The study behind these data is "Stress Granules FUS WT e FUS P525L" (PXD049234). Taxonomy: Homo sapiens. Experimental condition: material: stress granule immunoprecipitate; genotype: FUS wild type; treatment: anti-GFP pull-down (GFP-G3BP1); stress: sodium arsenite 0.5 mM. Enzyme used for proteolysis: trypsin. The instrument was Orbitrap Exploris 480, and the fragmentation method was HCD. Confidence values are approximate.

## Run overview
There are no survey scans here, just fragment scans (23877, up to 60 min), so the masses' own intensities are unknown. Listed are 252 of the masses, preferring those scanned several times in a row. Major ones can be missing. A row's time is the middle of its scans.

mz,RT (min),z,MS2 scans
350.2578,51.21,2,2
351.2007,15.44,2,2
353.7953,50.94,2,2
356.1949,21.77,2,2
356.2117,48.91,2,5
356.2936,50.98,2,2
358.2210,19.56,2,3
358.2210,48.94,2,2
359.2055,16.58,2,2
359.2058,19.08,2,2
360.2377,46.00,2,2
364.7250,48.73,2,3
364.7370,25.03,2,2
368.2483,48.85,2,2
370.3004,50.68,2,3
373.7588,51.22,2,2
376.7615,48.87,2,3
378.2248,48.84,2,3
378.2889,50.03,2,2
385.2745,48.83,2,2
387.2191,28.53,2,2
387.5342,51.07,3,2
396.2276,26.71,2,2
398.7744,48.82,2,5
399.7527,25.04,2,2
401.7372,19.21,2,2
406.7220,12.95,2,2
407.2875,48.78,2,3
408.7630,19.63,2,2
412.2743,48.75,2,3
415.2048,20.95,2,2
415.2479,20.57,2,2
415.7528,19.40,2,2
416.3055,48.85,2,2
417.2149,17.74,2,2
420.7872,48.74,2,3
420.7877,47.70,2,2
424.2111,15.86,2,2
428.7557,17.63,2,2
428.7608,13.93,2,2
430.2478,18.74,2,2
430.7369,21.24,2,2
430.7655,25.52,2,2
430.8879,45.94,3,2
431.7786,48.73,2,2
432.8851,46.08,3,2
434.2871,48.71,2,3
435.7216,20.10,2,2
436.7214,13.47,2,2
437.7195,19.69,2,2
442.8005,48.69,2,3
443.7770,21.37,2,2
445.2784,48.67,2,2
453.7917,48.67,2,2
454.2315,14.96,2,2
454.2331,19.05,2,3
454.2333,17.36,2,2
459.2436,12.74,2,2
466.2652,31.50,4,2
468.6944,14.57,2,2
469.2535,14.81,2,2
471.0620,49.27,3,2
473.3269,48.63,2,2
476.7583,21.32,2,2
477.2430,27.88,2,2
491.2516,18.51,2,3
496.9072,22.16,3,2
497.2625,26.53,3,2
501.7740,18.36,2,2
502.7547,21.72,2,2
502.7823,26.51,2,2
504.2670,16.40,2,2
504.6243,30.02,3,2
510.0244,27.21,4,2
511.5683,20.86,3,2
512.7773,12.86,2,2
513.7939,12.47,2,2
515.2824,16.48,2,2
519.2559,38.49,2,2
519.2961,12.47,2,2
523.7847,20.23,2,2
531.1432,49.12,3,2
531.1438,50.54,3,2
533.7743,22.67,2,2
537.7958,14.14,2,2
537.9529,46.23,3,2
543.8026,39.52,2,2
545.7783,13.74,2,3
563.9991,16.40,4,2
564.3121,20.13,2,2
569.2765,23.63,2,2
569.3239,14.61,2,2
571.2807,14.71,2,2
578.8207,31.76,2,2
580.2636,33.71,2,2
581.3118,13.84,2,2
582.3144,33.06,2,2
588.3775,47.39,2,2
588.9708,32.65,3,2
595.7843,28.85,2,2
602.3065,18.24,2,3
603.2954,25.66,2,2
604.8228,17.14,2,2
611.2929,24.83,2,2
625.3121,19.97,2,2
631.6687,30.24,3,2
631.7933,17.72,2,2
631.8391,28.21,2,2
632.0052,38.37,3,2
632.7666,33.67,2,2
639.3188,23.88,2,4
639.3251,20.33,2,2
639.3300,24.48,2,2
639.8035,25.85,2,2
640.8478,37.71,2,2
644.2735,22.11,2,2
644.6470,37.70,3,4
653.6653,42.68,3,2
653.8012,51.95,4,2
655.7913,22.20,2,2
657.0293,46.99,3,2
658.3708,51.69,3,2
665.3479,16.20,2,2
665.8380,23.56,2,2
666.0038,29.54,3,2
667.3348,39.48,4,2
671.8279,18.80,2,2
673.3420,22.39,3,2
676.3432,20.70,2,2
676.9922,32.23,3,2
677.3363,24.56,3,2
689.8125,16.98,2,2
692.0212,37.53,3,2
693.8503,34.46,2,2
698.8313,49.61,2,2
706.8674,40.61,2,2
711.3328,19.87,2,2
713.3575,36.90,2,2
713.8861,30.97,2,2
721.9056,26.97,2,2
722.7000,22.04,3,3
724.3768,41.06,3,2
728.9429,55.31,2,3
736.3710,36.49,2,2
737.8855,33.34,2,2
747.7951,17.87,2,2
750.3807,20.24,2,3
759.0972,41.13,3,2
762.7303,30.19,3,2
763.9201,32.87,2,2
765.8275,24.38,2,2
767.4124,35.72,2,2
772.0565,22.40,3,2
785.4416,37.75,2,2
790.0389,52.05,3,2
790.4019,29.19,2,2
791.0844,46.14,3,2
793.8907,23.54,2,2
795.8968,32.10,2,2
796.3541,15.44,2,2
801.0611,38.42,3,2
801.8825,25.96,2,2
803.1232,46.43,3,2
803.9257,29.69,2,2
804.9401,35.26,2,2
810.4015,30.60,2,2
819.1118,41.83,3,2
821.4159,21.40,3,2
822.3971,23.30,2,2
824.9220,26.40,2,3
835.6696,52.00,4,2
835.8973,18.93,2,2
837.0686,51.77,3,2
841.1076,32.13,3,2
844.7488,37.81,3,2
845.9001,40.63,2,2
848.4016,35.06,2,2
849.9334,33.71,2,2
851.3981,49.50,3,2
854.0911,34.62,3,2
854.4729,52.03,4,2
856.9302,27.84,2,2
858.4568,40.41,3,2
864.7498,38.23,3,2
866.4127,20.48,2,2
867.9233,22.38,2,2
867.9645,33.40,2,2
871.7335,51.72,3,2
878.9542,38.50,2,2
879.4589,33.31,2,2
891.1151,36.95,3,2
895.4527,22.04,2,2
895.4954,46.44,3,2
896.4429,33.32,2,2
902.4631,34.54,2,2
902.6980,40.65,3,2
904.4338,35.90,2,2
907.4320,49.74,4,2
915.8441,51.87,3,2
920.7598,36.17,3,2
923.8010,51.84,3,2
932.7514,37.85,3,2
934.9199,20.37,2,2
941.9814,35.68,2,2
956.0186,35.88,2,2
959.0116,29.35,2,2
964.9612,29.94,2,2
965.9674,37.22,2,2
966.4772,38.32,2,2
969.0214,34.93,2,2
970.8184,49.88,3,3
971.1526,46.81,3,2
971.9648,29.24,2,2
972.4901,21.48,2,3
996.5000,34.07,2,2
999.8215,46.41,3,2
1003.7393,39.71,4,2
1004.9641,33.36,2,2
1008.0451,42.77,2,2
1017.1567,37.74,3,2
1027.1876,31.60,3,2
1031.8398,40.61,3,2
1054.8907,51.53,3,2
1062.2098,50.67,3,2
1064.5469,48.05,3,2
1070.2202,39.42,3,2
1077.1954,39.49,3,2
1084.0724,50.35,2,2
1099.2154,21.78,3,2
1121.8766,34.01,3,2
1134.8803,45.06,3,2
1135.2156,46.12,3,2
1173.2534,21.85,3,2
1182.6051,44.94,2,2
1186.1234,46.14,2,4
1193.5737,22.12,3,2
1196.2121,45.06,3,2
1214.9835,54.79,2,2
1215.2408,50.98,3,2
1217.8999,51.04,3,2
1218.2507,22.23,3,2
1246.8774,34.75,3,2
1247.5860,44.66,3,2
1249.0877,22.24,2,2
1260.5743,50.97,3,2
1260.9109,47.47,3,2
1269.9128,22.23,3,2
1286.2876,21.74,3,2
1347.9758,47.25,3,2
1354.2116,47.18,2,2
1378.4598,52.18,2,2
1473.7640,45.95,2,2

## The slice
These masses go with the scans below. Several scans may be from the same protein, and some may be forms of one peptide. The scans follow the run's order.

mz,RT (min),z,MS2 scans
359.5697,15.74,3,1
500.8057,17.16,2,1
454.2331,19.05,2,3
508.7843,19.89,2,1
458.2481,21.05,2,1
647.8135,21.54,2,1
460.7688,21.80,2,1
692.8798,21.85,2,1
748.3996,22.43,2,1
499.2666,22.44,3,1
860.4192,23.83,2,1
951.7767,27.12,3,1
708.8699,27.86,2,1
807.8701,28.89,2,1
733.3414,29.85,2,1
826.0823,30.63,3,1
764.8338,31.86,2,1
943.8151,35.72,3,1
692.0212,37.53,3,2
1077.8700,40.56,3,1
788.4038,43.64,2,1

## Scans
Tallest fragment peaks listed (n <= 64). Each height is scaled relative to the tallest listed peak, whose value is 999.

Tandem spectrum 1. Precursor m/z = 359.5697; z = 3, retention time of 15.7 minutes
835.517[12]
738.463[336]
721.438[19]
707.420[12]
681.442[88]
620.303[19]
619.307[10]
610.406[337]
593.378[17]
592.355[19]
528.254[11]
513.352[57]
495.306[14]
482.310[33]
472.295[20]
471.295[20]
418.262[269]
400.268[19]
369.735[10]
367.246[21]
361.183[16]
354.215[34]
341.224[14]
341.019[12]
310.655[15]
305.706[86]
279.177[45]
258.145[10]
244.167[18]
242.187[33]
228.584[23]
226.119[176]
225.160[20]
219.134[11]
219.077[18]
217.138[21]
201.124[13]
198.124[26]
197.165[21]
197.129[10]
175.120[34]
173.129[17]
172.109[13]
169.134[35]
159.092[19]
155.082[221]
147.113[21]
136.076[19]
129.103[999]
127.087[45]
What it could be:
1) LKPGAPLRPK	0.99
Identified fragments: 127.087 [PG-CO internal], 129.103 [y1-H2O], 147.113 [y1], 155.082 [PG internal], 225.160 [b2-NH3], 226.119 [PGA internal], 242.187 [b2], 244.167 [y2], 279.177 [y8^3], 305.706 [y5^2], 341.224 [y6^2], 354.215 [KPGA internal], 367.246 [PLR internal], 369.735 [y7^2], 400.268 [y3], 418.262 [y8^2], 482.310 [y9^2], 513.352 [y4], 592.355 [PGAPLR internal], 593.378 [y5-NH3], 610.406 [y5], 681.442 [y6], 721.438 [y7-NH3], 738.463 [y7], 835.517 [y8]

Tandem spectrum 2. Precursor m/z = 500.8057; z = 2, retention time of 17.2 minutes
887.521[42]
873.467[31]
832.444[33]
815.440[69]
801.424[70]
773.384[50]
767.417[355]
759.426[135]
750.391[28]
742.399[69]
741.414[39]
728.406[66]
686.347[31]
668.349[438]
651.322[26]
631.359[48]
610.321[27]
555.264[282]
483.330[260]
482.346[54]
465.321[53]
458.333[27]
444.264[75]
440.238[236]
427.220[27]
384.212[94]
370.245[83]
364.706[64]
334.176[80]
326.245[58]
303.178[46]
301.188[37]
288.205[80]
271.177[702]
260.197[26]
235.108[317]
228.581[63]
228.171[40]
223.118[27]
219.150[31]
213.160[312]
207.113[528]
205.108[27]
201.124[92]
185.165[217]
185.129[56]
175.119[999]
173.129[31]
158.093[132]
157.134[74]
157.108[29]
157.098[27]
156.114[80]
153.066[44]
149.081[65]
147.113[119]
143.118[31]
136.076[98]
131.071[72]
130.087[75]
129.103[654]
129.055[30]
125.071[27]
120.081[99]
What it could be:
1) IKQEEILK	0.90
Identified fragments: 129.103 [y1-H2O], 130.087 [y1-NH3], 147.113 [y1], 260.197 [y2], 370.245 [b3], 444.264 [y7^2], 610.321 [b5-H2O], 741.414 [b6], 742.399 [y6-NH3], 759.426 [y6], 887.521 [y7]

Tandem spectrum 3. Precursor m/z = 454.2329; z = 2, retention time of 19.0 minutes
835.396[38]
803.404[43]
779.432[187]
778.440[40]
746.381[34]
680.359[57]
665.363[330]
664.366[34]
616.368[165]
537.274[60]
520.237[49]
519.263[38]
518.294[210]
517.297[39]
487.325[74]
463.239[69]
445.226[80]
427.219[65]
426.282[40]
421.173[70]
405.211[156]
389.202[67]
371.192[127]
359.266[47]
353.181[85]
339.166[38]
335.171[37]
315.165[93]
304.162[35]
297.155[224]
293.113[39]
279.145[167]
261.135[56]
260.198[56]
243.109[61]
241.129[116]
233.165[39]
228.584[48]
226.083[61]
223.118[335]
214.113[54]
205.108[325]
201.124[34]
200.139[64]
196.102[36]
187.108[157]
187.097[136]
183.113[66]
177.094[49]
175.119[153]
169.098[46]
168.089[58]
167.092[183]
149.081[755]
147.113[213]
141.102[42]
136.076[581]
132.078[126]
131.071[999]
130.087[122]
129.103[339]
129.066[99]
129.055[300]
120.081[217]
What it could be:
1) NQFLTER	0.90
Identified fragments: 120.081 [F immonium], 175.119 [y1], 226.083 [b2-NH3], 243.109 [b2], 304.162 [y2], 405.211 [y3], 445.226 [p-H2O^2], 518.294 [y4], 665.363 [y5]

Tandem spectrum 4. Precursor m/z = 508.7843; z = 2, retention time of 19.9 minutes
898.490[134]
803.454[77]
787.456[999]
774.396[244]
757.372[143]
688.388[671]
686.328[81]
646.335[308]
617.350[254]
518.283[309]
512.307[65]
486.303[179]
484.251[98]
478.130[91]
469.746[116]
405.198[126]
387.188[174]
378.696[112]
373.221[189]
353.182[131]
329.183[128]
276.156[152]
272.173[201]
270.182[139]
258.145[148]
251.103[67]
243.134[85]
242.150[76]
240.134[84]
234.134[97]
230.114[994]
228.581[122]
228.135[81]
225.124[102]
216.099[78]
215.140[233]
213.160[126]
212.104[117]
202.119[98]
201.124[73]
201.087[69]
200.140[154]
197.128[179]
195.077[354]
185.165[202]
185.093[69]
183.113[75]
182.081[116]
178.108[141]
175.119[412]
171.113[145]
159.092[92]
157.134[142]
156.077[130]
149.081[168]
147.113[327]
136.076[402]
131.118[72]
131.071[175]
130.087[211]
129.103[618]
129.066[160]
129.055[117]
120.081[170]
What it could be:
1) TQVAVLEEK	0.99
Identified fragments: 129.103 [y1-H2O], 130.087 [y1-NH3], 147.113 [y1], 202.119 [a2], 212.104 [b2-H2O], 230.114 [b2], 258.145 [y2-H2O], 270.182 [VAV internal], 276.156 [y2], 329.183 [b3], 387.188 [y3-H2O], 405.198 [y3], 518.283 [y4], 617.350 [y5], 688.388 [y6], 787.456 [y7], 898.490 [y8-NH3]

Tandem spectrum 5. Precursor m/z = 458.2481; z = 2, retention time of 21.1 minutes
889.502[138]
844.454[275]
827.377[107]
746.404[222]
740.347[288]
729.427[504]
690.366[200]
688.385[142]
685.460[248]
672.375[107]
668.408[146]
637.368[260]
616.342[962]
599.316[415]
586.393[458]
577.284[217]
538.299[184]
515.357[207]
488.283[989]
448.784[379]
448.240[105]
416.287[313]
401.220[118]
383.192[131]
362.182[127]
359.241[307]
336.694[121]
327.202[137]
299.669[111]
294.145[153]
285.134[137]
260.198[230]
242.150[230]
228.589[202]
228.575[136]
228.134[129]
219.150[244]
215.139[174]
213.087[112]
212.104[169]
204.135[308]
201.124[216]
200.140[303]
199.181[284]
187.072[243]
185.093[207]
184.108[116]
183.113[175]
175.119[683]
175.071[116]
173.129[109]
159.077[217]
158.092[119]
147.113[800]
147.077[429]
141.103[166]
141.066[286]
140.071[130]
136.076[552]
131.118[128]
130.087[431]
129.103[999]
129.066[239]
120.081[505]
What it could be:
1) ADLQEALR	0.99
Identified fragments: 158.092 [y1-NH3], 159.077 [a2], 175.119 [y1], 187.072 [b2], 299.669 [y5-H2O^2], 359.241 [y3], 488.283 [y4], 599.316 [y5-NH3], 616.342 [y5], 729.427 [y6], 844.454 [y7]

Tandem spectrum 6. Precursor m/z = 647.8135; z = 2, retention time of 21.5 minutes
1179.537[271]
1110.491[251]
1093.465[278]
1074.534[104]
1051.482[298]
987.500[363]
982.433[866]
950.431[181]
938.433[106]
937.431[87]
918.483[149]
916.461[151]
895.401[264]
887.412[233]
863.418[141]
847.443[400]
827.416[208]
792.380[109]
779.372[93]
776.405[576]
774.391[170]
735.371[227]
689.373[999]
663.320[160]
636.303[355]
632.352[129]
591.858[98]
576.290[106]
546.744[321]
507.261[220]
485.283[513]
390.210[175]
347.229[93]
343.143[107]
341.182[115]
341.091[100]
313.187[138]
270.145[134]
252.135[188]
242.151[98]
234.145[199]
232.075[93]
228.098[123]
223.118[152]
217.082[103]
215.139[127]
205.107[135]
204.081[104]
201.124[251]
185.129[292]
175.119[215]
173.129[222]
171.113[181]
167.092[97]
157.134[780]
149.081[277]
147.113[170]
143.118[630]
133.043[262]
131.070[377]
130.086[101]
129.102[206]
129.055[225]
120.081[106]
What it could be:
1) ALQSC[+57.0215]VEC[+57.0215]LSK	0.90
Identified fragments: 129.102 [y1-H2O], 130.086 [y1-NH3], 133.043 [C(cam) immonium], 147.113 [y1], 157.134 [a2], 185.129 [b2], 234.145 [y2], 313.187 [b3], 347.229 [y3], 507.261 [y4], 546.744 [y9-H2O^2], 636.303 [y5], 735.371 [y6], 895.401 [y7], 982.433 [y8], 1093.465 [y9-NH3], 1110.491 [y9]

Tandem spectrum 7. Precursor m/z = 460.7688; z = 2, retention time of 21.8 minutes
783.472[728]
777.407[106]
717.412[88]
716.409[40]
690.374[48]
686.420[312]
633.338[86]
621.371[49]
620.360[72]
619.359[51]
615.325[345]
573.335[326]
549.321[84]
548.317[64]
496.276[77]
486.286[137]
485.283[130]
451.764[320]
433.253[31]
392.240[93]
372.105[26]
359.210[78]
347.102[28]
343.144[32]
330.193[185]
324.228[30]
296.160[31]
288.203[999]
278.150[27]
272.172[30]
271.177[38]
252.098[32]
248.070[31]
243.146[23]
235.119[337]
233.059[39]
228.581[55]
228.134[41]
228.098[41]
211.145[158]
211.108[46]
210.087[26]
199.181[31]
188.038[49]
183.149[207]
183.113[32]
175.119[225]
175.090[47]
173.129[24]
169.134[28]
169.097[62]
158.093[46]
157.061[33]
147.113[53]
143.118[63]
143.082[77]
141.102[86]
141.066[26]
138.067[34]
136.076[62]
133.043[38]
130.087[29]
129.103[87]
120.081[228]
What it could be:
1) HPLLGDLR	0.99
Identified fragments: 158.093 [y1-NH3], 175.119 [y1], 183.149 [PL-CO internal], 211.145 [PL internal], 235.119 [b2], 271.177 [y2-NH3], 288.203 [y2], 324.228 [PLL internal], 330.193 [b3-H2O], 392.240 [y7^2], 451.764 [p-H2O^2], 496.276 [PLLGD internal], 573.335 [y5], 615.325 [b6-H2O], 633.338 [b6], 686.420 [y6], 783.472 [y7]

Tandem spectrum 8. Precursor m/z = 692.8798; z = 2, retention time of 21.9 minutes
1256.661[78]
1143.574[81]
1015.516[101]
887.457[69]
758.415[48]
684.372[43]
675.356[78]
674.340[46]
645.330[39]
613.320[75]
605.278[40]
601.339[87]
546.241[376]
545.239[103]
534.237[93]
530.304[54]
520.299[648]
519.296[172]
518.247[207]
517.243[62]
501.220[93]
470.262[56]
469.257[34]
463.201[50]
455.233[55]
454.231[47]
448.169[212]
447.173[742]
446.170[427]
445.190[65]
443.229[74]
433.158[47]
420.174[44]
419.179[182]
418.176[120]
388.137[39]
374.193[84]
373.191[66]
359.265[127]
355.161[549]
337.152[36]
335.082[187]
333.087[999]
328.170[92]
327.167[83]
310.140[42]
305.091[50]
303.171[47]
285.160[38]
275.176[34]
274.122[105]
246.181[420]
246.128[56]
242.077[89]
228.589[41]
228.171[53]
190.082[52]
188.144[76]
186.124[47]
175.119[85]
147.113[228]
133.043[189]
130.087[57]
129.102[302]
What it could be:
1) KLQQELDQLNR	0.90
Identified fragments: 175.119 [y1], 530.304 [y4], 645.330 [y5], 684.372 [p-NH3^2], 758.415 [y6], 887.457 [y7], 1015.516 [y8], 1143.574 [y9], 1256.661 [y10]

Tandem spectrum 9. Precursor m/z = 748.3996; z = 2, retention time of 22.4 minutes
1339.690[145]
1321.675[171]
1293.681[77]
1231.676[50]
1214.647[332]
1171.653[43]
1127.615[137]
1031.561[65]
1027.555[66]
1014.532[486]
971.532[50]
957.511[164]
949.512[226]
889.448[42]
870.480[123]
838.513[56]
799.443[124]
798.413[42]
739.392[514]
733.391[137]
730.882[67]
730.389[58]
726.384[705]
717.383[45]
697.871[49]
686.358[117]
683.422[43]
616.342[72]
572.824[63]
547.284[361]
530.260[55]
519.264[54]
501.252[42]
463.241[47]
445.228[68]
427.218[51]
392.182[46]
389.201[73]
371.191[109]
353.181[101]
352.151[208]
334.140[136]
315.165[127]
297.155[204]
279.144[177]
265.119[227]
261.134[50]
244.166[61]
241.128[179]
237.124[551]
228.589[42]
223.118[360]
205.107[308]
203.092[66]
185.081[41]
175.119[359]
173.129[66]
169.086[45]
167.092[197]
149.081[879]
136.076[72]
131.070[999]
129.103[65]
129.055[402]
What it could be:
1) TYSLGSALRPSTSR	0.90
Identified fragments: 136.076 [Y immonium], 175.119 [y1], 237.124 [a2], 265.119 [b2], 334.140 [b3-H2O], 352.151 [b3], 530.260 [y5-NH3], 547.284 [y5], 572.824 [y11^2], 616.342 [y12^2], 686.358 [y6-NH3], 697.871 [y13^2], 739.392 [p-H2O^2], 799.443 [y7-NH3], 870.480 [y8-NH3], 949.512 [b9], 957.511 [y9-NH3], 1014.532 [y10-NH3], 1031.561 [y10], 1127.615 [y11-NH3], 1214.647 [y12-NH3], 1231.676 [y12], 1293.681 [a13], 1321.675 [b13]

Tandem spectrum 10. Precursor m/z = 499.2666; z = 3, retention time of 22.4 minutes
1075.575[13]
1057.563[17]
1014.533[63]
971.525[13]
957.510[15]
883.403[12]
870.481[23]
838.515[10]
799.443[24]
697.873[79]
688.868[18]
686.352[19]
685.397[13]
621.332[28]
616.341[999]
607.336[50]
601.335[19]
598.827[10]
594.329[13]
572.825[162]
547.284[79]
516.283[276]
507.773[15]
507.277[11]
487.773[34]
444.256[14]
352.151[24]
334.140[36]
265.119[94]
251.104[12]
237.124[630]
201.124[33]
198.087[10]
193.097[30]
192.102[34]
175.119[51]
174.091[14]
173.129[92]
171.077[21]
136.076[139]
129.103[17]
Same neutral mass as scan 9, at another charge and at about the same time. The peaks in common include that scan's b2, b3, y1, y5, y11^2, y12^2 and y13^2.
What it could be:
1) TYSLGSALRPSTSR	0.99
Identified fragments: 136.076 [Y immonium], 173.129 [SL-CO internal], 175.119 [y1], 201.124 [SL internal], 237.124 [a2], 251.104 [YS internal], 265.119 [b2], 334.140 [b3-H2O], 352.151 [b3], 444.256 [y8^2], 487.773 [y9^2], 507.277 [y10-H2O^2], 507.773 [y10-NH3^2], 516.283 [y10^2], 547.284 [y5], 572.825 [y11^2], 607.336 [y12-H2O^2], 616.341 [y12^2], 686.352 [y6-NH3], 688.868 [y13-H2O^2], 697.873 [y13^2], 799.443 [y7-NH3], 870.481 [y8-NH3], 957.510 [y9-NH3], 1014.533 [y10-NH3]

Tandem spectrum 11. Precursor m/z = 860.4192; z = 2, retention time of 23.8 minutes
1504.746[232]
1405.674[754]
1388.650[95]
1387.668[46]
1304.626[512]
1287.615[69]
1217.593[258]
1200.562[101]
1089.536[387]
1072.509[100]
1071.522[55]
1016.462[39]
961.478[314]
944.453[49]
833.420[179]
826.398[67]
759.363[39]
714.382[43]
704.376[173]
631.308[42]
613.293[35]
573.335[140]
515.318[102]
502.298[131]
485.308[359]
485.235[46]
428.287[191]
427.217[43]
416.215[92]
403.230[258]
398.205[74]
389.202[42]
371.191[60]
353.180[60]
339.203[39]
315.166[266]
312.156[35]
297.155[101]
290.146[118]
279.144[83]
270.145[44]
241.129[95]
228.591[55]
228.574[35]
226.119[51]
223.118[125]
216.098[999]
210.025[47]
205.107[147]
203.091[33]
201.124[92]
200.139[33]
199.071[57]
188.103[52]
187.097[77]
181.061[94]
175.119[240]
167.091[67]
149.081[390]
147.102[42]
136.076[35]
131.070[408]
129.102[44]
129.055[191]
What it could be:
1) SQVTSQQQEMAVLDR	0.99
Identified fragments: 175.119 [y1], 188.103 [a2], 199.071 [b2-NH3], 201.124 [VT internal], 216.098 [b2], 290.146 [y2], 297.155 [b3-H2O], 315.166 [b3], 398.205 [b4-H2O], 403.230 [y3], 416.215 [b4], 485.235 [b5-H2O], 502.298 [y4], 573.335 [y5], 613.293 [b6-H2O], 631.308 [b6], 704.376 [y6], 759.363 [b7], 833.420 [y7], 944.453 [y8-NH3], 961.478 [y8], 1016.462 [b9], 1071.522 [y9-H2O], 1072.509 [y9-NH3], 1089.536 [y9], 1200.562 [y10-NH3], 1217.593 [y10], 1304.626 [y11], 1387.668 [y12-H2O], 1388.650 [y12-NH3], 1405.674 [y12], 1504.746 [y13]

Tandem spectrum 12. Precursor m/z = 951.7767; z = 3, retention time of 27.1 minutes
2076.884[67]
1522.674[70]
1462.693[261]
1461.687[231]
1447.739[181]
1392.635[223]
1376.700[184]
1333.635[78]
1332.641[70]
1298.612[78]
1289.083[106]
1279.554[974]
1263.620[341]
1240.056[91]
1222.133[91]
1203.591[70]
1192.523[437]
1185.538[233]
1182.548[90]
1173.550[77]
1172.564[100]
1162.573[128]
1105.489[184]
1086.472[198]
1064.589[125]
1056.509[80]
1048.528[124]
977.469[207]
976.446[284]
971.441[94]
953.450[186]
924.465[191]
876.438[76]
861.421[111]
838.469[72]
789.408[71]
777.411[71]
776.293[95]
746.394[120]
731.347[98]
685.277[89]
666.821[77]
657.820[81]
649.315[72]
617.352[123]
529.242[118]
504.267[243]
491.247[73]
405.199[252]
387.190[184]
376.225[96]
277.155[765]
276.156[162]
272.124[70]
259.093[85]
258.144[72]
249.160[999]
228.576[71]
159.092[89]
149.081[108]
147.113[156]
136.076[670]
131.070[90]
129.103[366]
What it could be:
1) YLVDGTKPNAGSEEISSEDDELVEEK	0.99
Identified fragments: 129.103 [y1-H2O], 136.076 [Y immonium], 147.113 [y1], 249.160 [a2], 258.144 [y2-H2O], 259.093 [EE internal], 272.124 [VDG internal], 276.156 [y2], 277.155 [b2], 376.225 [b3], 387.190 [y3-H2O], 405.199 [y3], 491.247 [b4], 504.267 [y4], 617.352 [y5], 649.315 [b6], 657.820 [b13-H2O^2], 666.821 [b13^2], 731.347 [b14^2], 746.394 [y6], 777.411 [b7], 861.421 [y7], 976.446 [y8], 1105.489 [y9], 1192.523 [y10], 1203.591 [b12], 1279.554 [y11], 1289.083 [y24^2], 1332.641 [b13], 1333.635 [b13+i], 1392.635 [y12], 1461.687 [b14], 1462.693 [b14+i]

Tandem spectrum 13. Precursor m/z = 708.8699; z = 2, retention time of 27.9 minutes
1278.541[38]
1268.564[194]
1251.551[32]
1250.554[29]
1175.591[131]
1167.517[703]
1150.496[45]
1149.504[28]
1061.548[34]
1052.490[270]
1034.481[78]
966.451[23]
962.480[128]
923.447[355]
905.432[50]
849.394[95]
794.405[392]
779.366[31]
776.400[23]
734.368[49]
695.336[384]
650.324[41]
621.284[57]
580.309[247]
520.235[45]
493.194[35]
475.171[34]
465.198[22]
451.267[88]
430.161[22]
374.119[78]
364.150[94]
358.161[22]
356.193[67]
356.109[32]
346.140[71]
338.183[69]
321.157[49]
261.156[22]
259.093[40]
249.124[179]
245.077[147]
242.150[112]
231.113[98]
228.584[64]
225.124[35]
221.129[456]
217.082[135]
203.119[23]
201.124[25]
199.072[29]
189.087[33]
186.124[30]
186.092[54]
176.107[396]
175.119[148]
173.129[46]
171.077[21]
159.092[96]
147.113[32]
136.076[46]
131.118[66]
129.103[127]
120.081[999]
What it could be:
1) LQNVLDLTGSDNK	0.90
Identified fragments: 129.103 [y1-H2O], 147.113 [y1], 225.124 [b2-NH3], 242.150 [b2], 261.156 [y2], 338.183 [b3-H2O], 356.193 [b3], 520.235 [y5], 621.284 [y6], 734.368 [y7], 849.394 [y8], 962.480 [y9], 1061.548 [y10], 1175.591 [y11]

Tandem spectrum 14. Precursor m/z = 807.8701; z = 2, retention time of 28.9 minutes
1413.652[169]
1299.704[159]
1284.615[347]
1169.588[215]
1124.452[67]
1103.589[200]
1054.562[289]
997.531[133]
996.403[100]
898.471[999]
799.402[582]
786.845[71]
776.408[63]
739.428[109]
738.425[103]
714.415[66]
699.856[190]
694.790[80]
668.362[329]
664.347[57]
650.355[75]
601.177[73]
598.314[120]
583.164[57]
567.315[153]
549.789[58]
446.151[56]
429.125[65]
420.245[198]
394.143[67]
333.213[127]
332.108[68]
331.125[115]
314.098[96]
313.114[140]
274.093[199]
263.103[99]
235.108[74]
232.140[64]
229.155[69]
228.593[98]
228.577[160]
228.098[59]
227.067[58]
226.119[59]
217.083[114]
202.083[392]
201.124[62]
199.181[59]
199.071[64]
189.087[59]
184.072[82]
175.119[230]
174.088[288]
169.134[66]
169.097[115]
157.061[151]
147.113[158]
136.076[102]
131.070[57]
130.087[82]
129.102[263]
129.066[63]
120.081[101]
What it could be:
1) NSEDDGVVMTFSSVK	0.99
Identified fragments: 120.081 [F immonium], 129.102 [y1-H2O], 130.087 [y1-NH3], 147.113 [y1], 174.088 [a2], 184.072 [b2-H2O], 189.087 [SE-CO internal], 199.071 [SE-H2O internal], 202.083 [b2], 217.083 [SE internal], 229.155 [y2-NH3], 235.108 [FS internal], 313.114 [b3-H2O], 314.098 [b3-NH3], 331.125 [b3], 332.108 [SED internal], 333.213 [y3], 420.245 [y4], 429.125 [b4-NH3], 446.151 [b4], 567.315 [y5], 601.177 [b6-NH3], 650.355 [y6-H2O], 668.362 [y6], 799.402 [y7], 898.471 [y8], 997.531 [y9], 1054.562 [y10], 1169.588 [y11], 1284.615 [y12], 1413.652 [y13]

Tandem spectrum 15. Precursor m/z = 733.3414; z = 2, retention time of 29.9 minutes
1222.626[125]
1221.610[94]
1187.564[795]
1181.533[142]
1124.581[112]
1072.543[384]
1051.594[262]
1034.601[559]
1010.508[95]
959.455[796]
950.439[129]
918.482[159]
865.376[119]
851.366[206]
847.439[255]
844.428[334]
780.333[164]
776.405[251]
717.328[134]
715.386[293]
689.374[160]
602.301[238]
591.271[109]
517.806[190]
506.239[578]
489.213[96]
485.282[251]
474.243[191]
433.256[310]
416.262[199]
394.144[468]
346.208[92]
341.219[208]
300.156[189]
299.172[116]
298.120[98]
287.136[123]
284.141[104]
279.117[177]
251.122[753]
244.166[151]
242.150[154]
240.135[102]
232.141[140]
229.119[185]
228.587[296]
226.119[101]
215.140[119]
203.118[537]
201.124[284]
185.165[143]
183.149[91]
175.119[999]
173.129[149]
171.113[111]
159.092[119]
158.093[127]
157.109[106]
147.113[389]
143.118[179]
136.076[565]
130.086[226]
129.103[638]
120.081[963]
What it could be:
1) FMDLDELQNQGR	0.99
Identified fragments: 120.081 [F immonium], 157.109 [y1-H2O], 158.093 [y1-NH3], 175.119 [y1], 232.141 [y2], 251.122 [a2], 279.117 [b2], 394.144 [b3], 474.243 [y4], 489.213 [b4-H2O], 602.301 [y5], 715.386 [y6], 844.428 [y7], 959.455 [y8], 1072.543 [y9], 1187.564 [y10]

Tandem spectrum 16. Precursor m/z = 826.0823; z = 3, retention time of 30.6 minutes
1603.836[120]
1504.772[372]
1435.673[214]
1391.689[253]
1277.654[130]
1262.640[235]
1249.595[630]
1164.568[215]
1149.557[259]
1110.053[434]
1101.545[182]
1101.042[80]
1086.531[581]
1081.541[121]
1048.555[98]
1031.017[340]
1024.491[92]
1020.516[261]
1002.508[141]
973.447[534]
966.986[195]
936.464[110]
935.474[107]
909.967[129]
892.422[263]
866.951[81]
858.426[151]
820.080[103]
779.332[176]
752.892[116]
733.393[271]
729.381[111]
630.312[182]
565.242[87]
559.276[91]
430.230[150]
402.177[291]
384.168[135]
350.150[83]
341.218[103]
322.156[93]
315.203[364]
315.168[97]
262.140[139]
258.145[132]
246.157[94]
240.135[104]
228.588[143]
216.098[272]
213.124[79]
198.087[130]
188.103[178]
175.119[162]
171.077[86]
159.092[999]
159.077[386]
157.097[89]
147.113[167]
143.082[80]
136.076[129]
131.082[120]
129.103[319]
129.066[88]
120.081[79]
What it could be:
1) TGVGTGANSQVLEIEKLNETMER	0.99
Identified fragments: 131.082 [a2], 159.077 [b2], 175.119 [y1], 198.087 [GTG-H2O internal], 216.098 [GTG internal], 240.135 [b3-H2O], 258.145 [b3], 315.168 [b4], 341.218 [QVL internal], 752.892 [y12^2], 779.332 [y6], 820.080 [p-H2O^3], 892.422 [y7], 909.967 [y15^2], 966.986 [y16^2], 1002.508 [y17^2], 1020.516 [y8], 1031.017 [y18^2], 1081.541 [y19^2], 1101.042 [y20-H2O^2], 1101.545 [y20-NH3^2], 1110.053 [y20^2], 1149.557 [y9], 1262.640 [y10], 1391.689 [y11], 1504.772 [y12], 1603.836 [y13]

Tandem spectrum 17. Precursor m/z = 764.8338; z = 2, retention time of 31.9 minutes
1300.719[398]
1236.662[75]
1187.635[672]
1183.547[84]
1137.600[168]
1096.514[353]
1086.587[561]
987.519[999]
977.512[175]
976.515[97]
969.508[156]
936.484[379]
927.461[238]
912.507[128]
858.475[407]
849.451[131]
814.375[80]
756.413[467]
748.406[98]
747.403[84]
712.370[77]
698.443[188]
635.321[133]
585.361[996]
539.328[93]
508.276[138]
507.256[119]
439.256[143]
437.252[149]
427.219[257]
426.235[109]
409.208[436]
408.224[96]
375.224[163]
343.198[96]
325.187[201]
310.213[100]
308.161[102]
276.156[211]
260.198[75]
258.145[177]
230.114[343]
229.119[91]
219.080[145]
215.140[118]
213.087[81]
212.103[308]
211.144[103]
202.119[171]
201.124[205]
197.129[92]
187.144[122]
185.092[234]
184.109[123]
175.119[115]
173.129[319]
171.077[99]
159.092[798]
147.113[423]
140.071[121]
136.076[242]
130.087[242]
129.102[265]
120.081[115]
What it could be:
1) DMWC[+57.0215]STLQSC[+57.0215]LK	0.99
Identified fragments: 129.102 [y1-H2O], 130.087 [y1-NH3], 147.113 [y1], 159.092 [W immonium], 219.080 [a2], 260.198 [y2], 507.256 [y4], 635.321 [y5], 748.406 [y6], 849.451 [y7], 936.484 [y8], 1096.514 [y9]
Another precursor seems to contribute: QTLTVEC[+57.0215]LPLVEK (2+), giving 230.114 [b2], 276.156 [y2], 343.198 [b3], 375.224 [y3], 585.361 [y5], 698.443 [y6], 858.475 [y7], 987.519 [y8], 1086.587 [y9], 1187.635 [y10], 1300.719 [y11]

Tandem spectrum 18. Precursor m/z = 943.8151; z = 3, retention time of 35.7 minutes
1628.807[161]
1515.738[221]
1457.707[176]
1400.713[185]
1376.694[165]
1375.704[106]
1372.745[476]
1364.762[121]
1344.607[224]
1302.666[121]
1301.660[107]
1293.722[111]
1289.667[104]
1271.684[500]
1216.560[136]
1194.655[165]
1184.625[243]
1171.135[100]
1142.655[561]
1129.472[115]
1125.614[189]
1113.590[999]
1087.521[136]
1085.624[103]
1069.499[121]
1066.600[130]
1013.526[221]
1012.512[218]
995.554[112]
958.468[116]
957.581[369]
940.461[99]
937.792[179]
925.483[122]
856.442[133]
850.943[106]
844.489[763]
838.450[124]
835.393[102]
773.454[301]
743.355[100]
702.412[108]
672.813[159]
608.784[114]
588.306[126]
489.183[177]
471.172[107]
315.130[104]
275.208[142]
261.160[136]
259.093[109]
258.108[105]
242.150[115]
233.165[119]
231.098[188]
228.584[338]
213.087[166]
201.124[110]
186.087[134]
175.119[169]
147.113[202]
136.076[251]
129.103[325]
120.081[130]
What it could be:
1) ETEEIKDLEEQLTEGQIAANEALKK	0.99
Identified fragments: 129.103 [y1-H2O], 147.113 [y1], 186.087 [GQ internal], 213.087 [b2-H2O], 231.098 [b2], 242.150 [QL internal], 258.108 [EQ internal], 259.093 [EE internal], 275.208 [y2], 315.130 [EGQ internal], 471.172 [b4-H2O], 489.183 [b4], 608.784 [b10^2], 672.813 [b11^2], 702.412 [y6], 773.454 [y7], 835.393 [b14-H2O^2], 844.489 [y8], 940.461 [b8-H2O], 957.581 [y9], 958.468 [b8], 1069.499 [b9-H2O], 1085.624 [y10], 1087.521 [b9], 1142.655 [y11], 1171.135 [y21^2], 1216.560 [b10], 1271.684 [y12], 1344.607 [b11], 1372.745 [y13], 1457.707 [b12]

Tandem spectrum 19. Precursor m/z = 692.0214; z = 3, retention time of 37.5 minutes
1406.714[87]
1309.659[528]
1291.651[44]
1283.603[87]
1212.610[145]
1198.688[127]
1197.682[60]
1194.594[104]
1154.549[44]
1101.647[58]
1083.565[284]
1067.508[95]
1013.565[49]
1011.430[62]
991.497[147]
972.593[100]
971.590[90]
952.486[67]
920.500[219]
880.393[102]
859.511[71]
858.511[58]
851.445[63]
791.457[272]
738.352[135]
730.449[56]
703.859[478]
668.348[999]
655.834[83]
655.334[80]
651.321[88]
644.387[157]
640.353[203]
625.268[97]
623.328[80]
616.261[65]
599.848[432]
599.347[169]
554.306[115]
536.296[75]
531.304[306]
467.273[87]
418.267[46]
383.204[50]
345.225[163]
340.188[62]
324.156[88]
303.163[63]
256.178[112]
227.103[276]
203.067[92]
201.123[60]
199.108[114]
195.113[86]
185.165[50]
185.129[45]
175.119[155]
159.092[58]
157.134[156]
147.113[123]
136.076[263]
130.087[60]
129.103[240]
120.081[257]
What it could be:
1) RVPNSNPPEYEFLWGLR	0.99
Identified fragments: 120.081 [b2-NH3^2], 136.076 [Y immonium], 159.092 [W immonium], 175.119 [y1], 195.113 [PP internal], 199.108 [PE-CO internal], 227.103 [PE internal], 256.178 [b2], 324.156 [PPE internal], 345.225 [y3], 383.204 [b7^2], 467.273 [b4], 531.304 [y4], 536.296 [b5-H2O], 554.306 [b5], 616.261 [PPEYE internal], 640.353 [a6], 644.387 [y5], 651.321 [b6-NH3], 655.334 [y10^2], 655.834 [y10^2+i], 668.348 [b6], 703.859 [y11^2], 791.457 [y6], 920.500 [y7], 991.497 [b9], 1083.565 [y8], 1194.594 [y9-H2O], 1212.610 [y9], 1283.603 [b11], 1291.651 [y10-H2O], 1309.659 [y10], 1406.714 [y11]

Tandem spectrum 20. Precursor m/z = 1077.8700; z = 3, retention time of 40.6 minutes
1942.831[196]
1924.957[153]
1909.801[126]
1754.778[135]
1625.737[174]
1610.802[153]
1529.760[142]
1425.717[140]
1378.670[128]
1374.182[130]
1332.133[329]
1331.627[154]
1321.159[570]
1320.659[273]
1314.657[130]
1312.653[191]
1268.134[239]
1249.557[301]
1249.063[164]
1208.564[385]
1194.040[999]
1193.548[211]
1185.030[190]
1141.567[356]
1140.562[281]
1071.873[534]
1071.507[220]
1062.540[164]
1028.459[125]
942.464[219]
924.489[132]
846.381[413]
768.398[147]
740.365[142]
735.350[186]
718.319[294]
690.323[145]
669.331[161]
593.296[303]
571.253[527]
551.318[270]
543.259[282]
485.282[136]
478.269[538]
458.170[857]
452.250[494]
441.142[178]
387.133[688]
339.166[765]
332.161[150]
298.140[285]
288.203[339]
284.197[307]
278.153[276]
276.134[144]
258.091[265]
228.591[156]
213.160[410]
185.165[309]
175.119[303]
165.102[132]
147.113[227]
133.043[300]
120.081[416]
What it could be: not identified
Several fragments fit a peptide of similar m/z: LVAFC[+57.0215]PFASSQVALENANAVSEGVVHEDLR (3+), giving 175.119 [y1], 213.160 [b2], 284.197 [b3], 288.203 [y2], 669.331 [y5], 768.398 [y6], 924.489 [y8], 1140.562 [y10]

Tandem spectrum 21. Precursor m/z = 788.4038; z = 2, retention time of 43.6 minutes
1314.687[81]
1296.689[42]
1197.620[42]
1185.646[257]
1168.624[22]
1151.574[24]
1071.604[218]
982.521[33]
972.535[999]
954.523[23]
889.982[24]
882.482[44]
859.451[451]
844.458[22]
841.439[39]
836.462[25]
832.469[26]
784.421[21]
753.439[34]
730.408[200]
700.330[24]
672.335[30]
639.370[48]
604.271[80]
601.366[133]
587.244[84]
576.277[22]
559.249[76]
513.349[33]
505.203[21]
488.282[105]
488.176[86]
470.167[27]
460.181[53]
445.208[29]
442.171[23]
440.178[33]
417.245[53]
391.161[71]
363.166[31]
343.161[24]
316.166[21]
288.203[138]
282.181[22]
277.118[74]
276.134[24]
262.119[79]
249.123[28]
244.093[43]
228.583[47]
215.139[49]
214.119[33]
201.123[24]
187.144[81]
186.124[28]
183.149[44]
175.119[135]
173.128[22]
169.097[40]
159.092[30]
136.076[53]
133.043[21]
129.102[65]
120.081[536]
What it could be:
1) GGFENVLEEIAELR	0.99
Identified fragments: 120.081 [F immonium], 175.119 [y1], 186.124 [NV-CO internal], 214.119 [NV internal], 244.093 [EN internal], 249.123 [FE-CO internal], 262.119 [b3], 277.118 [FE internal], 288.203 [y2], 343.161 [ENV internal], 363.166 [a4], 391.161 [b4], 417.245 [y3], 488.176 [b5-NH3], 488.282 [y4], 505.203 [b5], 576.277 [a6], 587.244 [b6-NH3], 601.366 [y5], 604.271 [b6], 700.330 [b7-NH3], 730.408 [y6], 841.439 [y7-H2O], 859.451 [y7], 954.523 [y8-H2O], 972.535 [y8], 1071.604 [y9], 1168.624 [y10-NH3], 1185.646 [y10], 1296.689 [y11-H2O], 1314.687 [y11]

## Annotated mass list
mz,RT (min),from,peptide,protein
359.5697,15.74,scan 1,LKPGAPLRPK,FLNA
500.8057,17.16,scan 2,IKQEEILK,CNTRL
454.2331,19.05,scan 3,NQFLTER,CNTRL
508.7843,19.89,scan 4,TQVAVLEEK,CNTRL
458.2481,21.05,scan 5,ADLQEALR,CNTRL
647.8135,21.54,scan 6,ALQSC[+57.0215]VEC[+57.0215]LSK,CNTRL
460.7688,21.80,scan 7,HPLLGDLR,MAGED1
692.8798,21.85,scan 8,KLQQELDQLNR,CNTRL
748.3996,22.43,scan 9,TYSLGSALRPSTSR,VIM
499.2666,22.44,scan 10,TYSLGSALRPSTSR,VIM
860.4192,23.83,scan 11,SQVTSQQQEMAVLDR,CNTRL
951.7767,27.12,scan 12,YLVDGTKPNAGSEEISSEDDELVEEK,AATF
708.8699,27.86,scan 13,LQNVLDLTGSDNK,CNTRL
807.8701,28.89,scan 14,NSEDDGVVMTFSSVK,AATF
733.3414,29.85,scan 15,FMDLDELQNQGR,USP54
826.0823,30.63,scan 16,TGVGTGANSQVLEIEKLNETMER,CNTRL
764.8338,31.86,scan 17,DMWC[+57.0215]STLQSC[+57.0215]LK,ARAP3
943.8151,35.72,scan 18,ETEEIKDLEEQLTEGQIAANEALKK,CNTRL
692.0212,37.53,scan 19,RVPNSNPPEYEFLWGLR,MAGED1
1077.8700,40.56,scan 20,unlabelled,-
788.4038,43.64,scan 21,GGFENVLEEIAELR,CNTRL

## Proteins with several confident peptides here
- Scans 2, 3, 4, 5, 6, 8, 11, 13, 16, 18 and 21: 11 peptides of Centriolin (CNTRL, Q7Z7A1). These scans cover residues 588-612, 1064-1086, 1094-1120, 1513-1520, 1587-1601, 1622-1629, 1729-1737, 1777-1787, 1833-1843 and 2060-2066 of its 2325 residues.
- Scans 7 and 19: 2 peptides of Melanoma-associated antigen D1 (MAGED1, Q9Y5V3). These scans cover residues 597-604 and 621-637 of its 778 residues.
- Scans 12 and 14: 2 peptides of Protein AATF (AATF, Q9NY61). These scans cover residues 202-216 and 305-330 of its 560 residues.